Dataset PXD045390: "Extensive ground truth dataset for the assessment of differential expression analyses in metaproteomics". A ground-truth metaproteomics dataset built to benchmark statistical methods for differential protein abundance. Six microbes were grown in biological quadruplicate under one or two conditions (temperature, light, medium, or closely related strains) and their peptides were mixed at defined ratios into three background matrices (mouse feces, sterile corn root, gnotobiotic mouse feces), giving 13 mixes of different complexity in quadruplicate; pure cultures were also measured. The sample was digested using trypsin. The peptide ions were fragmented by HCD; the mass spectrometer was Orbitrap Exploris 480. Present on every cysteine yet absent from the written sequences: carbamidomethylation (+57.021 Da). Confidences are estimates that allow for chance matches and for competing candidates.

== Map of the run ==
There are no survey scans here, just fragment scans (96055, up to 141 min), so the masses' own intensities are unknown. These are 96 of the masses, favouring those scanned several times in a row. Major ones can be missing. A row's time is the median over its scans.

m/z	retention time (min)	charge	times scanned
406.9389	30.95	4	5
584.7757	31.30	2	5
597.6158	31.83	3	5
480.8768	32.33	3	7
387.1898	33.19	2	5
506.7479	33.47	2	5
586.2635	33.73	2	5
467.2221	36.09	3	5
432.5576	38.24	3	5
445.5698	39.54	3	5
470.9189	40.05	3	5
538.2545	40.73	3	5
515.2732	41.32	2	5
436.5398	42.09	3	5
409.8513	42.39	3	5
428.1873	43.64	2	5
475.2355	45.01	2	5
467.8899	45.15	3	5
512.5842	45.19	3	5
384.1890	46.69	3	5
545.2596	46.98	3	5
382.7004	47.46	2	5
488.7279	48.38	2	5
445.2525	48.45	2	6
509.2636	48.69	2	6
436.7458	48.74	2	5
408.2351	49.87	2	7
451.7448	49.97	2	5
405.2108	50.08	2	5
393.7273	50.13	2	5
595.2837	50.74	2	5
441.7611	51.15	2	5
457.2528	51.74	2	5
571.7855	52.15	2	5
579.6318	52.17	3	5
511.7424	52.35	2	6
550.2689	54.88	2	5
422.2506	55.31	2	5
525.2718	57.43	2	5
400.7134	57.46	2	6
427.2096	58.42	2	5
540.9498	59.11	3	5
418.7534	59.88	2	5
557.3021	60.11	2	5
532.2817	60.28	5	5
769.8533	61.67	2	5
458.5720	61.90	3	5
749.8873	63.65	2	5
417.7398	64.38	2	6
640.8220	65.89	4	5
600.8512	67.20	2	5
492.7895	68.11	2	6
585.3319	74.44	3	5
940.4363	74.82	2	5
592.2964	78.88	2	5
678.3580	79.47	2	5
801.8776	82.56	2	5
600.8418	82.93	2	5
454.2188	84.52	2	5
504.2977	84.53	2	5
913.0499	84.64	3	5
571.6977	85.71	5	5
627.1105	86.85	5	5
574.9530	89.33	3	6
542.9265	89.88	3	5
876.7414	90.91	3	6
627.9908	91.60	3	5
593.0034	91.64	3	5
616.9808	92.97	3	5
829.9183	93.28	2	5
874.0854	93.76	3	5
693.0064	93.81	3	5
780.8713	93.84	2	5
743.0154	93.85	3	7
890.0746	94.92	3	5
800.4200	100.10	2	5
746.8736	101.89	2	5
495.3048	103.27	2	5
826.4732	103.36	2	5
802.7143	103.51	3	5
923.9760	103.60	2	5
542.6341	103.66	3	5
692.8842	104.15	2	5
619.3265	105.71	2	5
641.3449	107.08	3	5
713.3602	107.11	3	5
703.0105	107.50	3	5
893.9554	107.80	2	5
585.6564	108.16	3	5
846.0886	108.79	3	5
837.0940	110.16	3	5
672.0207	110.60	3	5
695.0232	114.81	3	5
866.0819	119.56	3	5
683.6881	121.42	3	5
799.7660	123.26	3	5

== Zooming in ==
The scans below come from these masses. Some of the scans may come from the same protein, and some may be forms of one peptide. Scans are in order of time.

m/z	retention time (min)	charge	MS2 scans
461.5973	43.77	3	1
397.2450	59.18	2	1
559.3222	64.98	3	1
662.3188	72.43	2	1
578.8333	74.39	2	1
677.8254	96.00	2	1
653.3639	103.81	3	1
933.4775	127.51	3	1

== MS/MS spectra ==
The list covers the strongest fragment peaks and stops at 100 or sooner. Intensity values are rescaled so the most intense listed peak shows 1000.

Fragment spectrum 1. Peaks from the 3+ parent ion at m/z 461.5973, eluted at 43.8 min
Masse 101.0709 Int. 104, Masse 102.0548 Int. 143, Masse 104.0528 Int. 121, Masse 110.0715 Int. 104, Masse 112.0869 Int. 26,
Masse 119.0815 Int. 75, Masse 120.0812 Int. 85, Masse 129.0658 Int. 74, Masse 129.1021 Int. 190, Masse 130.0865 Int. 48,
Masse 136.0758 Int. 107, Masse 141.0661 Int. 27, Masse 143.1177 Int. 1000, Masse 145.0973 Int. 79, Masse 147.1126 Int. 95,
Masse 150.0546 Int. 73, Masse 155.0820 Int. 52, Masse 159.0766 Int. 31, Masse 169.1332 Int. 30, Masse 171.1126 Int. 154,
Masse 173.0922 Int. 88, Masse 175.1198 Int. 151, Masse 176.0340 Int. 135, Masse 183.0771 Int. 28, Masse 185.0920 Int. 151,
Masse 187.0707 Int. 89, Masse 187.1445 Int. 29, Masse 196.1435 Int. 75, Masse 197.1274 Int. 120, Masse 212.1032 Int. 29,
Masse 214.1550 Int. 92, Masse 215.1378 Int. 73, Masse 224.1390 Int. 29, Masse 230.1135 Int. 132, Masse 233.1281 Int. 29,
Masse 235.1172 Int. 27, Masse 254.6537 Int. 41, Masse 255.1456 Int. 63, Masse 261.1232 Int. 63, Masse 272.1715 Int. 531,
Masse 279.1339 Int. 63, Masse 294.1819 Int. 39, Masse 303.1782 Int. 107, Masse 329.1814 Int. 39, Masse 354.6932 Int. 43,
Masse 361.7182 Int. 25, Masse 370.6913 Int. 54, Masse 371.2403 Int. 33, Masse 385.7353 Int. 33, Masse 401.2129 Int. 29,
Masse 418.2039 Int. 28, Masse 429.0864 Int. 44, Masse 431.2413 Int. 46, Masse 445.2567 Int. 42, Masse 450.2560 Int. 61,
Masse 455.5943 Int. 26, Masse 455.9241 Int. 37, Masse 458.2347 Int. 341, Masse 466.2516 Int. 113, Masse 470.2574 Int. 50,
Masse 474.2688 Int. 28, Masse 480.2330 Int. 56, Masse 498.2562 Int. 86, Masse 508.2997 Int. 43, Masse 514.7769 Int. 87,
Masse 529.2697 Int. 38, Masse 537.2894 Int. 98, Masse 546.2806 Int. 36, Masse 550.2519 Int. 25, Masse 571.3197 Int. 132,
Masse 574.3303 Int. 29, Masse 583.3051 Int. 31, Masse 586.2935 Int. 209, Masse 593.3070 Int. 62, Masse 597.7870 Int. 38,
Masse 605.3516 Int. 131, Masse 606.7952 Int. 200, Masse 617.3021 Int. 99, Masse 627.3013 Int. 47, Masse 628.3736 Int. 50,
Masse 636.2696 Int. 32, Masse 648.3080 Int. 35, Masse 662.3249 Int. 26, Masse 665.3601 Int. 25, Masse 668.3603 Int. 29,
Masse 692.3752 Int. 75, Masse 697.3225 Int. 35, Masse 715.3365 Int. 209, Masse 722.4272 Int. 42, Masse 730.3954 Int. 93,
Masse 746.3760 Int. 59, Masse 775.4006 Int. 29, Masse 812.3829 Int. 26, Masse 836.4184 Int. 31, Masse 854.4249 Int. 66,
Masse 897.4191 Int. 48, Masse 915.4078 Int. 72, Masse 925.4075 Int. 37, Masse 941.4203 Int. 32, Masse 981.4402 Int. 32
Rank 1: QILEEVKDRPR
Match confidence: 0.98
Protein: Transmembrane glycosyl transferase (RL0801, Q1ML59, Rhizobium johnstonii)
Fragment annotation:
272.1715,y2
175.1198,y1
102.0548,E immonium
571.3197,y9++
101.0709,a1
214.1550,a2
514.7769,y8++
255.1456,y2-NH3
450.2560,y7++
455.9241,parent-NH3+++
385.7353,y6++
224.1390,b2-H2O
455.5943,parent-H2O+++
112.0869,R-NH3 immonium

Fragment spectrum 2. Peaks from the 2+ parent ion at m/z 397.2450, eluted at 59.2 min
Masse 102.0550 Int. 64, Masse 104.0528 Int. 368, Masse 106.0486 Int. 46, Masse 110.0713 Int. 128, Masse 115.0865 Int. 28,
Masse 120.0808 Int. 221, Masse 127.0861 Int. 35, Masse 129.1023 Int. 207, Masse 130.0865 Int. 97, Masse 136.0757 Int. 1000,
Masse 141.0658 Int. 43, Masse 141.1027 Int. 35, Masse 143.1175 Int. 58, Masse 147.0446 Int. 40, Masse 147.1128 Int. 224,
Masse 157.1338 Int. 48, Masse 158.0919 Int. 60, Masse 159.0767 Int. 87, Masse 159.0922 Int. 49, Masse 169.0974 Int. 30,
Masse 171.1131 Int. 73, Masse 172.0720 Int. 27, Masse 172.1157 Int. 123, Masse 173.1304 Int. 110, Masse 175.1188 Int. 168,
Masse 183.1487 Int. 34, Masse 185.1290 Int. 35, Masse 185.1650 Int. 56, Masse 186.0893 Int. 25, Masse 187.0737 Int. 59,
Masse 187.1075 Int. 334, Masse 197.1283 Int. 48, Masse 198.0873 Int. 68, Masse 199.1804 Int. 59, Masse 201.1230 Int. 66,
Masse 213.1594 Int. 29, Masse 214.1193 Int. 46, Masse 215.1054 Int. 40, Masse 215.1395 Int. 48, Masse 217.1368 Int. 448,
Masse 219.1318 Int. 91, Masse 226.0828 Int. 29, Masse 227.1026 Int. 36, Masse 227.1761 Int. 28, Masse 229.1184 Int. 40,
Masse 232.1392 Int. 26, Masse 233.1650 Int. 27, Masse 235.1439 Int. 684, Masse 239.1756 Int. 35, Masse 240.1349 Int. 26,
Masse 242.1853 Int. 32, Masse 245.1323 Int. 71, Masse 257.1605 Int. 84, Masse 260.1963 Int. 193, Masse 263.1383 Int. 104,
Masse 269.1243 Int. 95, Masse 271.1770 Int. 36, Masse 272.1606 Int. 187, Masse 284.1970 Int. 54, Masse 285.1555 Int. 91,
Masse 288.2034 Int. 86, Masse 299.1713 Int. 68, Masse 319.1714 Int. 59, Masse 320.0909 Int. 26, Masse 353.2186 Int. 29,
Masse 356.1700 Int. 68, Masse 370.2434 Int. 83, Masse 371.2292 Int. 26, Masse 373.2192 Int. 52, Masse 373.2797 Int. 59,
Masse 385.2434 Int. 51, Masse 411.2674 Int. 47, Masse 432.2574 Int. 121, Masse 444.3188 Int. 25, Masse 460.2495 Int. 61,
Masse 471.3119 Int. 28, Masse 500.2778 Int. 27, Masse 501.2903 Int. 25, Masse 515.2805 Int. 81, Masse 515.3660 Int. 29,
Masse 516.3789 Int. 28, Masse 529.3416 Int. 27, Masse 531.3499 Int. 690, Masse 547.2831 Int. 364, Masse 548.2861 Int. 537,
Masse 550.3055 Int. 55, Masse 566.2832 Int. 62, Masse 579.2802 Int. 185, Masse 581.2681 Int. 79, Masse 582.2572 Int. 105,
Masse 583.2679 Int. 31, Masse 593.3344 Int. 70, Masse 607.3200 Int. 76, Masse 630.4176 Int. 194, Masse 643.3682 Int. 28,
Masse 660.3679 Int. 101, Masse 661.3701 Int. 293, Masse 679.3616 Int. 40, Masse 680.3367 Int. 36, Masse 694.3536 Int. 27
Rank 1: YVSALLK
Match confidence: 0.95
Protein: Transmembrane glycosyl transferase (RL0801, Q1ML59, Rhizobium johnstonii)
Fragment annotation:
136.0757,Y immonium
531.3499,y5
235.1439,a2
147.1128,y1
129.1023,y1-H2O
630.4176,y6
260.1963,y2
272.1606,int(SAL)
263.1383,b2
130.0865,y1-NH3
373.2797,y3
385.2434,int(SALL)
242.1853,y2-H2O
371.2292,int(VSAL)
444.3188,y4

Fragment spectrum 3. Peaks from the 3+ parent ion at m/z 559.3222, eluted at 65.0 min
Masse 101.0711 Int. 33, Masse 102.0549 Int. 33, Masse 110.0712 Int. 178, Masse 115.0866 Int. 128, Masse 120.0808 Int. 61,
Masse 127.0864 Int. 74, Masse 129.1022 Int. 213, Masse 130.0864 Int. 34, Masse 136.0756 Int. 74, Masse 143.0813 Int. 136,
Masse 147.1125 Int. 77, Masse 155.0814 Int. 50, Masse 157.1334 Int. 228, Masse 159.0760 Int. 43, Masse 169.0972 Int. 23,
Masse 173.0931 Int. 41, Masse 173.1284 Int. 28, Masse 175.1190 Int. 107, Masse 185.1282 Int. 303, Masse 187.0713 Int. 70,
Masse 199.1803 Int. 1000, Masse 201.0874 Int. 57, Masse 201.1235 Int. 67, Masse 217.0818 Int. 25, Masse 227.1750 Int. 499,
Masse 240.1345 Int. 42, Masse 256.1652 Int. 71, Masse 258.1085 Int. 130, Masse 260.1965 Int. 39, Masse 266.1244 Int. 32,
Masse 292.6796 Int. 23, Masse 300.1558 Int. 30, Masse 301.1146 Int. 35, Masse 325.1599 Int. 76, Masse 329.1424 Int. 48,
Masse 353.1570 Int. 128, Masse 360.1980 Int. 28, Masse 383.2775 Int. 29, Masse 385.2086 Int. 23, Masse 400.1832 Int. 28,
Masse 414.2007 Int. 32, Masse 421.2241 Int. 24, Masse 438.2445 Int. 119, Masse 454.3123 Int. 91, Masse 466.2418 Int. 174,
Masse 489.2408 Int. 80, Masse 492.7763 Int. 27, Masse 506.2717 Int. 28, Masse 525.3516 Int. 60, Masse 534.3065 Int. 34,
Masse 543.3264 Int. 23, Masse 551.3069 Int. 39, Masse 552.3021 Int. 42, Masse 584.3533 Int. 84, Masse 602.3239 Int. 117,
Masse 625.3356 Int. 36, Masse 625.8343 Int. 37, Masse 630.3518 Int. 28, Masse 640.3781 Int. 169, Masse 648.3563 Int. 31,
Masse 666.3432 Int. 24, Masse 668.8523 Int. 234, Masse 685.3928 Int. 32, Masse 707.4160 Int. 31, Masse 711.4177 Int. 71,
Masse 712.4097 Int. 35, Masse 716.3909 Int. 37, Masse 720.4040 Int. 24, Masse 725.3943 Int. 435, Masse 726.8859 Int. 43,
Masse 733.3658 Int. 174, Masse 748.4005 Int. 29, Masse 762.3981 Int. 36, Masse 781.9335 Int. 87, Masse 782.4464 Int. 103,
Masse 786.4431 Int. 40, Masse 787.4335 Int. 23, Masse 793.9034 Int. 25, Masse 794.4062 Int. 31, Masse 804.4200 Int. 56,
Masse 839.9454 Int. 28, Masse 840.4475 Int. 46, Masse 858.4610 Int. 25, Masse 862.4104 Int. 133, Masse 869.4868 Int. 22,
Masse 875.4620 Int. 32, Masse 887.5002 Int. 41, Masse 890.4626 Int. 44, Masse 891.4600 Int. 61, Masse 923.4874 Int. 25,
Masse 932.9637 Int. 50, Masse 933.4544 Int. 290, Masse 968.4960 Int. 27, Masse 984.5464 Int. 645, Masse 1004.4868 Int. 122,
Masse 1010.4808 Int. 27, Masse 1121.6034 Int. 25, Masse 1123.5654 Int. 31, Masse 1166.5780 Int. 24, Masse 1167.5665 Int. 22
Rank 1: LLISGAHPTTTPAQIR
Match confidence: 0.99
Protein: Transmembrane protein (RL4332, Q1MB64, Rhizobium johnstonii)
Fragment annotation:
199.1803,a2
984.5464,y9
227.1750,b2
725.3943,y14++
668.8523,y13++
110.0712,H immonium
353.1570,int(SGAH)
175.1190,y1
781.9335,y15++
584.3533,y5
201.1235,int(IS)
552.3021,y10-H2O++
887.5002,y8
786.4431,y7
625.8343,y12++ M+1
716.3909,y14-H2O++
625.3356,y12++
101.0711,Q immonium
266.1244,int(GAH)
685.3928,y6
300.1558,int(PTT)
173.1284,int(IS-CO)
492.7763,y9++
1121.6034,y10
169.0972,int(PA)
292.6796,y5++
869.4868,y8-H2O
Probably mixed in: LAAEMLENAR [z=2] - b2 185.1282, b3 256.1652, y3 360.1980, b4 385.2086, y4 489.2408, y5 602.3239, y6 733.3658, y7 862.4104, y9 1004.4868

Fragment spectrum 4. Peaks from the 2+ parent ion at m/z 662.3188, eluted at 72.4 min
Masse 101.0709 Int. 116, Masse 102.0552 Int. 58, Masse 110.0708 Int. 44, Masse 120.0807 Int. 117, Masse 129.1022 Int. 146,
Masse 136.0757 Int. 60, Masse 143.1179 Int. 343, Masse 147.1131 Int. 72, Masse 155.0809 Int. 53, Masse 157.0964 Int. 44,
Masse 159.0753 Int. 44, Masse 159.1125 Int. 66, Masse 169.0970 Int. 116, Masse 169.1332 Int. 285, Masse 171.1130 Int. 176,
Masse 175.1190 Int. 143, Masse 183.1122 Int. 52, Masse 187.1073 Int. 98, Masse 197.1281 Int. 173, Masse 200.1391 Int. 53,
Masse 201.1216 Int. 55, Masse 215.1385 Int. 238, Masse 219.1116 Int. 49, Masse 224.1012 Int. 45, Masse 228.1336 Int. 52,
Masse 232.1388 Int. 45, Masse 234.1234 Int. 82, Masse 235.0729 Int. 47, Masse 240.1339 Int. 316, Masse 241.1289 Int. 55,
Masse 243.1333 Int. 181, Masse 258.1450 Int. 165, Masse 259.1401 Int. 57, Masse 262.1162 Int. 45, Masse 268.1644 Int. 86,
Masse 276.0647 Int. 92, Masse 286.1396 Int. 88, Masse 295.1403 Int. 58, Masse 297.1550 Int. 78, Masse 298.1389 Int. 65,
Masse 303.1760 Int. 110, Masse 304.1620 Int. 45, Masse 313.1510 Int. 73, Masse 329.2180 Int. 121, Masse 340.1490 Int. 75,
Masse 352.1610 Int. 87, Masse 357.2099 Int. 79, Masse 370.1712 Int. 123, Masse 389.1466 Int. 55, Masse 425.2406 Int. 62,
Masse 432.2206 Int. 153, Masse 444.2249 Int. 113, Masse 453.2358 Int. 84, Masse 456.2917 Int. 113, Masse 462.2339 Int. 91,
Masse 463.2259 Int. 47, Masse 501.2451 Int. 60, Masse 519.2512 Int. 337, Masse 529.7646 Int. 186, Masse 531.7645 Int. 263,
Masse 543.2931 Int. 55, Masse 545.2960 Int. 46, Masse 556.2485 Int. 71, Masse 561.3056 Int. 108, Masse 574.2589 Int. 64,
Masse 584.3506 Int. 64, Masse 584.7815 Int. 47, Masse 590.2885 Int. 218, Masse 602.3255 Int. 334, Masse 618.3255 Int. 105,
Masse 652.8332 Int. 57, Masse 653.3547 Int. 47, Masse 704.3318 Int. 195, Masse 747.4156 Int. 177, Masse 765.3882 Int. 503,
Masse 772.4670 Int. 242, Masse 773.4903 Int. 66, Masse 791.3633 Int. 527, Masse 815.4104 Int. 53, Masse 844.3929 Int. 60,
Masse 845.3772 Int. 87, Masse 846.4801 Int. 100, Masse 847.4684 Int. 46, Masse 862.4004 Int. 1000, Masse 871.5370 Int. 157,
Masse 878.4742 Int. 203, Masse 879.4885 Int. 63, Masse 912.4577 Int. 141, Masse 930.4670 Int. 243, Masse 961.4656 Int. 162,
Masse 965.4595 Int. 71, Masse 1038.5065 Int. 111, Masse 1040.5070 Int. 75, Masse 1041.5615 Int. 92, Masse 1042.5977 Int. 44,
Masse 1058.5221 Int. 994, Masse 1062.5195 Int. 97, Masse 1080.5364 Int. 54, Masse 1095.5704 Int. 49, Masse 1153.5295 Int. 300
Rank 1: AVDCLYGLQER
Match confidence: 0.99
Protein: Transmembrane glycosyl transferase (RL0801, Q1ML59, Rhizobium johnstonii)
Fragment annotation:
765.3882,y6
143.1179,a2
602.3255,y5
1153.5295,y9
878.4742,y7
171.1130,b2
258.1450,a3
432.2206,y3
175.1190,y1
101.0709,Q immonium
1038.5065,y8
286.1396,b3
136.0757,Y immonium
102.0552,E immonium
304.1620,y2

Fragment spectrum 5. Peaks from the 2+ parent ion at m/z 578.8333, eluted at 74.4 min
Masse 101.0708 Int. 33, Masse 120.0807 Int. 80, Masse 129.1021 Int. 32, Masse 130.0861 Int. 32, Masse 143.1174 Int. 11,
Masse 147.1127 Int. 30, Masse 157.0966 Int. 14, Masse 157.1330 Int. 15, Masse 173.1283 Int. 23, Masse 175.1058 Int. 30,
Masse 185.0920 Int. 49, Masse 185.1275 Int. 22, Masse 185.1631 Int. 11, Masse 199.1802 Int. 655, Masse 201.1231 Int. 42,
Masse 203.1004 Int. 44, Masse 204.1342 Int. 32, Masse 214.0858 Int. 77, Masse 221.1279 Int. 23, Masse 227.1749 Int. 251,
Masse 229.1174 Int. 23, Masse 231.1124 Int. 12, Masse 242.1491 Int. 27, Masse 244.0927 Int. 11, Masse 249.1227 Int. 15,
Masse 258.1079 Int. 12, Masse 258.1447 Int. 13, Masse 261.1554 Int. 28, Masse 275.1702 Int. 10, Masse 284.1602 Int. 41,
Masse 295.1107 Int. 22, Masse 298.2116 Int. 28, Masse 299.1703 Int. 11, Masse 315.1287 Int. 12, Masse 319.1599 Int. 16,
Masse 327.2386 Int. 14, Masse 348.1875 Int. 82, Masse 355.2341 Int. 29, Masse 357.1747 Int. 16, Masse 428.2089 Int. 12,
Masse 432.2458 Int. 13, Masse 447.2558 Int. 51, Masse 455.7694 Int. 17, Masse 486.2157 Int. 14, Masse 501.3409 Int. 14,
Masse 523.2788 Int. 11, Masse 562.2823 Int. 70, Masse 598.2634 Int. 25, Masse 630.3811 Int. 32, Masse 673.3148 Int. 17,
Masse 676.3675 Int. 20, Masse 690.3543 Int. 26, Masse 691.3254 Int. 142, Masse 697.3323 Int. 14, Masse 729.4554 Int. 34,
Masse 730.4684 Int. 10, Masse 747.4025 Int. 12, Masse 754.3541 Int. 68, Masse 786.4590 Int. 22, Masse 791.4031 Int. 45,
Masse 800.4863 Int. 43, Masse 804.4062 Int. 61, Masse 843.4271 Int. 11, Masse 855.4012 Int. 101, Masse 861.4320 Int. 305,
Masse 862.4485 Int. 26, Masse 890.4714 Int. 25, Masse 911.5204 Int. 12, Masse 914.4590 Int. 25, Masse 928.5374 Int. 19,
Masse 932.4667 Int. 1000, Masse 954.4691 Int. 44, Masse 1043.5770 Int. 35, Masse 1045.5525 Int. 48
Rank 1: IDQAVELLQK
Match confidence: 0.90
Protein: Transmembrane protein (RL4332, Q1MB64, Rhizobium johnstonii)
Fragment annotation:
800.4863,y7
201.1231,a2
1043.5770,y9
729.4554,y6
101.0708,Q immonium
130.0861,y1-NH3
129.1021,y1-H2O
630.3811,y5
147.1127,y1
229.1174,b2
928.5374,y8
455.7694,y8-H2O++
357.1747,b3
501.3409,y4
258.1447,y2-NH3
428.2089,b4
911.5204,y8-NH3
275.1702,y2
Probably mixed in: LIAGLEDVSGGK [z=2] - y2 204.1342, b2 227.1749, y3 261.1554, b3 298.2116, y4 348.1875, b4 355.2341, y5 447.2558, y6 562.2823, y7 691.3254, y8 804.4062, y9 861.4320, y10 932.4667, y11 1045.5525

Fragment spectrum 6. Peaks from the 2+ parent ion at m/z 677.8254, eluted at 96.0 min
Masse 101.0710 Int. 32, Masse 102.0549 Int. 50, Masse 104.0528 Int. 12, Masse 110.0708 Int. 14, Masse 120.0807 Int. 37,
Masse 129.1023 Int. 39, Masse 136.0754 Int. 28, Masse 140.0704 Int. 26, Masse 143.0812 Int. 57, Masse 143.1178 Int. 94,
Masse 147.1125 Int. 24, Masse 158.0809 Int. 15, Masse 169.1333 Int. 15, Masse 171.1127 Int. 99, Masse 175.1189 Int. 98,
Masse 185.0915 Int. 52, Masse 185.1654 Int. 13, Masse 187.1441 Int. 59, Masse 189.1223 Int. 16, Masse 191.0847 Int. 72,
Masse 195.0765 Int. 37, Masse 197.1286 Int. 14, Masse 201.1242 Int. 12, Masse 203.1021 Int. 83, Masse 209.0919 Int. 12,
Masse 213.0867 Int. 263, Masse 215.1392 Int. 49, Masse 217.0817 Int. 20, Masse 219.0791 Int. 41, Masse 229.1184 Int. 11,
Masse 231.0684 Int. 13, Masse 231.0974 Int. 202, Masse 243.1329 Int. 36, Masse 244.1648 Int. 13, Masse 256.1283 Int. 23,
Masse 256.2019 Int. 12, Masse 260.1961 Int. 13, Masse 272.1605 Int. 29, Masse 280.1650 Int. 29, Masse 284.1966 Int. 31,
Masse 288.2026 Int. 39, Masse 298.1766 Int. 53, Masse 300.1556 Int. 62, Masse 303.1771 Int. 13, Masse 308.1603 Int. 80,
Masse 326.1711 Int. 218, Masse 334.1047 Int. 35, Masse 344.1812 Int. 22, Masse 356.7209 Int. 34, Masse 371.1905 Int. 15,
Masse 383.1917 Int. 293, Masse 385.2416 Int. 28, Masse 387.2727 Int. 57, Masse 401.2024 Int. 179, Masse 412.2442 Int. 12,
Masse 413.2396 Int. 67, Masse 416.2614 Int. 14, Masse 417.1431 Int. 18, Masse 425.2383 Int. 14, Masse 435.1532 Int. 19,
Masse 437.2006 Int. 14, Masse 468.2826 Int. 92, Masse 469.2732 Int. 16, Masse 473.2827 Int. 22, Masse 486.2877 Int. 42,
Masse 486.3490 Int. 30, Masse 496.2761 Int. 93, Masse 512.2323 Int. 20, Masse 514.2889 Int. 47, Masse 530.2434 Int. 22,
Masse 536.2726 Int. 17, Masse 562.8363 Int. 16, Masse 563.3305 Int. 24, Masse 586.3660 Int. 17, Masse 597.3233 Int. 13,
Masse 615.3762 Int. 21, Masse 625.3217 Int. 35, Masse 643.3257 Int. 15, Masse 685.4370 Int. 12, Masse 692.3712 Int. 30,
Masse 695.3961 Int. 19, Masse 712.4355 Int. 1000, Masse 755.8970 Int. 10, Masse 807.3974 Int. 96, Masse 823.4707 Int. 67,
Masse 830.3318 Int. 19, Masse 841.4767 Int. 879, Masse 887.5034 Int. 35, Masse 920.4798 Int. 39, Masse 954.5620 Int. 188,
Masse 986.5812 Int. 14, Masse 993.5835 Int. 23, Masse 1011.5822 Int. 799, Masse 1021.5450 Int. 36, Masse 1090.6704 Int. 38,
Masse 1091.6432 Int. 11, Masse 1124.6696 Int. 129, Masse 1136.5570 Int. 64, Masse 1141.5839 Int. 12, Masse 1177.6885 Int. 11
Rank 1: SMDTIDEFIQR
Match confidence: 0.90
Protein: Transmembrane glycosyl transferase (RL0801, Q1ML59, Rhizobium johnstonii)
Fragment annotation:
175.1189,y1
807.3974,y6
191.0847,a2
1136.5570,y9
102.0549,E immonium
219.0791,b2
920.4798,y7
120.0807,F immonium
334.1047,b3
101.0710,Q immonium
692.3712,y5
563.3305,y4
435.1532,b4
417.1431,b4-H2O
416.2614,y3
303.1771,y2
104.0528,M immonium
Probably mixed in: ETIGIEPEVVIR [z=2] - b2 231.0974, y2 288.2026, b3 344.1812, y3 387.2727, b4 401.2024, b5 514.2889, b6 643.3257, y6 712.4355, y7 841.4767, y8 954.5620, y9 1011.5822, y10 1124.6696

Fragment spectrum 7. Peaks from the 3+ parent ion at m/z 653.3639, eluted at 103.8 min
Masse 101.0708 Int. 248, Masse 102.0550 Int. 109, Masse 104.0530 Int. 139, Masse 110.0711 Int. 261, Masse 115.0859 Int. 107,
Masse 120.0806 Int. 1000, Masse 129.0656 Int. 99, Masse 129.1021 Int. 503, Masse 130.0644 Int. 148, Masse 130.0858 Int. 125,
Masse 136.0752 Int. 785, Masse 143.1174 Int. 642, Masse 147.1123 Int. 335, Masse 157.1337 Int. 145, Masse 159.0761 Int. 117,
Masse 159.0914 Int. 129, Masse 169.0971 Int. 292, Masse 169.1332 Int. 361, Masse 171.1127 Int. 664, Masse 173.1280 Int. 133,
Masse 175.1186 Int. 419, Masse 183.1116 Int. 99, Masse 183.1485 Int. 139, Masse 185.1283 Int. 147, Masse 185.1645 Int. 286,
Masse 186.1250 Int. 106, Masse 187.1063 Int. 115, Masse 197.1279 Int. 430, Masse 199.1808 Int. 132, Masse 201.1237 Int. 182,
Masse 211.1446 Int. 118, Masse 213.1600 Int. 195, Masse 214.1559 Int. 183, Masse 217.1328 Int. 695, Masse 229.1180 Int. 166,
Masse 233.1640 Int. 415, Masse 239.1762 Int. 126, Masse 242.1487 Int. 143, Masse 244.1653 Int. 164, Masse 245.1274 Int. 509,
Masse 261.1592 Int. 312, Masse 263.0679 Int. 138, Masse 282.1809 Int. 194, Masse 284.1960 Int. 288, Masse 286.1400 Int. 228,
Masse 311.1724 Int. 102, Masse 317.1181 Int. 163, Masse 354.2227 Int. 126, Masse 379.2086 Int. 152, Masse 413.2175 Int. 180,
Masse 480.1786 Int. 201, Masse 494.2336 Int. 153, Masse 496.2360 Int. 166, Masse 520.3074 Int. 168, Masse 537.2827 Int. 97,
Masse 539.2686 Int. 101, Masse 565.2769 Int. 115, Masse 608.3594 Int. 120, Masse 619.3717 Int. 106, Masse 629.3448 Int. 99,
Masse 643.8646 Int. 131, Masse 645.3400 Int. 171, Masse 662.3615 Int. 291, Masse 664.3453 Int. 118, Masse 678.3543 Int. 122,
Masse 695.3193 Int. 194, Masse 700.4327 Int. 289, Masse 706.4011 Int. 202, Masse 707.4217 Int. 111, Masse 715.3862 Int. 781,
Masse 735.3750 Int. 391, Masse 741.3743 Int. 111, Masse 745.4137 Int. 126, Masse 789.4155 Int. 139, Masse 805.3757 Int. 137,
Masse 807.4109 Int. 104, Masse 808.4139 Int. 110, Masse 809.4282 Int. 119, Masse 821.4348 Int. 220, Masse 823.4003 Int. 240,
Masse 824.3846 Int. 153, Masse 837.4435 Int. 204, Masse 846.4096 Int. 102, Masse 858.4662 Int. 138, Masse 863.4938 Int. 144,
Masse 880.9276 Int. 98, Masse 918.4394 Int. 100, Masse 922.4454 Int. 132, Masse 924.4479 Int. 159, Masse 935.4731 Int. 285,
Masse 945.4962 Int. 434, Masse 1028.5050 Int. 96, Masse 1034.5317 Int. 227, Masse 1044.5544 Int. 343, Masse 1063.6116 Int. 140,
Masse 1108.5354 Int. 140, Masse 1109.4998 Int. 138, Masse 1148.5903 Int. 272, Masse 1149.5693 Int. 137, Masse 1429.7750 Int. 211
Rank 1: none found

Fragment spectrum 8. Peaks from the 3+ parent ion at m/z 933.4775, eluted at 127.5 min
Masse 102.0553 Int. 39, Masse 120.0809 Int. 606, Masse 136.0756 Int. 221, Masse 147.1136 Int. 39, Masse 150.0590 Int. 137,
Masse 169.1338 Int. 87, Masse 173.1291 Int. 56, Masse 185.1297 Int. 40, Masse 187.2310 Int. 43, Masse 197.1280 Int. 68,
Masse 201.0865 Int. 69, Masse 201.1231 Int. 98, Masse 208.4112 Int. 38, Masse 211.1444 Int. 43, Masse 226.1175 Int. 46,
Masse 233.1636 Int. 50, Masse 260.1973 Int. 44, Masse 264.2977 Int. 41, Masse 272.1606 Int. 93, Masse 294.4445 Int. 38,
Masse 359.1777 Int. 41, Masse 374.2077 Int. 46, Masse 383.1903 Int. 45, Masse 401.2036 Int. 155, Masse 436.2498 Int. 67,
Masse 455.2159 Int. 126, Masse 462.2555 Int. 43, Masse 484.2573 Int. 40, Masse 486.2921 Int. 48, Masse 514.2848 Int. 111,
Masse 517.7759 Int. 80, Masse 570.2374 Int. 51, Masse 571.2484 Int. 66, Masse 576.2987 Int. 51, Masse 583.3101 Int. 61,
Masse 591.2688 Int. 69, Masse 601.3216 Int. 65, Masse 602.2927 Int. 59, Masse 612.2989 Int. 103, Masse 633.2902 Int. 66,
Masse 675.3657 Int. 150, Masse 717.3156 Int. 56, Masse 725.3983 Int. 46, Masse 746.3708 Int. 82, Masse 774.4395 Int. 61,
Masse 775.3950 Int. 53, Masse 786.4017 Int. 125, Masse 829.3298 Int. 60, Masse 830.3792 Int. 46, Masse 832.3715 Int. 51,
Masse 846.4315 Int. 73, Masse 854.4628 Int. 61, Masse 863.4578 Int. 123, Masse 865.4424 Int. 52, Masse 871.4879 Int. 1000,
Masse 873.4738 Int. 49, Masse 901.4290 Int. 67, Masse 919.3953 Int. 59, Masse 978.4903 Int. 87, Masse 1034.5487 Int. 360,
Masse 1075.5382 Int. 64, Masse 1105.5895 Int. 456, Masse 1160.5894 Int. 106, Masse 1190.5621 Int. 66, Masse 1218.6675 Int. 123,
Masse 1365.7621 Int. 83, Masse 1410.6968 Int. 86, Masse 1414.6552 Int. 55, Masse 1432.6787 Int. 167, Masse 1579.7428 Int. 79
Rank 1: SLAELSYVDPDIEFIAYPVVNSDLK isolated at M+1
Match confidence: 0.99
Protein: Transmembrane protein (RL4332, Q1MB64, Rhizobium johnstonii)
Fragment annotation:
871.4879,y8
120.0809,F immonium
1105.5895,y10
1034.5487,y9
136.0756,Y immonium
1432.6787,b13
401.2036,b4
675.3657,y6
455.2159,int(PDIE)
863.4578,b8
1218.6675,y11
514.2848,b5
612.2989,int(PVVNSD)
201.1231,b2
272.1606,b3
169.1338,int(PV-CO)
978.4903,b9
1365.7621,y12
746.3708,b7-H2O
517.7759,y9++
1579.7428,b14
201.0865,int(AE)
197.1280,int(PV)
436.2498,y8++
1190.5621,b11
601.3216,b6
1075.5382,b10
774.4395,y7
583.3101,b6-H2O
854.4628,y8-NH3
173.1291,a2
1414.6552,b13-H2O
576.2987,y5
486.2921,a5
383.1903,b4-H2O
260.1973,y2
462.2555,y4
185.1297,int(LA)
102.0553,E immonium
147.1136,y1

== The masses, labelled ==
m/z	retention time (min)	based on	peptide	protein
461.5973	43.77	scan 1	QILEEVKDRPR	Transmembrane glycosyl transferase (Q1ML59)
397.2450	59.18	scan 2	YVSALLK	Transmembrane glycosyl transferase (Q1ML59)
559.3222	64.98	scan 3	LLISGAHPTTTPAQIR	Transmembrane protein (Q1MB64)
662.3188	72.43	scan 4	AVDCLYGLQER	Transmembrane glycosyl transferase (Q1ML59)
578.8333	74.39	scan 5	IDQAVELLQK	Transmembrane protein (Q1MB64)
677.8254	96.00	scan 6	SMDTIDEFIQR	Transmembrane glycosyl transferase (Q1ML59)
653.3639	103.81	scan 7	unknown	-
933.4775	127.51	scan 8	SLAELSYVDPDIEFIAYPVVNSDLK isolated at M+1	Transmembrane protein (Q1MB64)

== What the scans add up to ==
- Scans 1, 2, 4 and 6: 4 peptides of Transmembrane glycosyl transferase (RL0801, Q1ML59, Rhizobium johnstonii). These scans cover residues 17-27, 118-128, 168-174 and 290-300 of its 315 residues.
- Scans 3, 5 and 8: 3 peptides of Transmembrane protein (RL4332, Q1MB64, Rhizobium johnstonii). These scans cover residues 81-90, 96-111 and 165-189 of its 236 residues.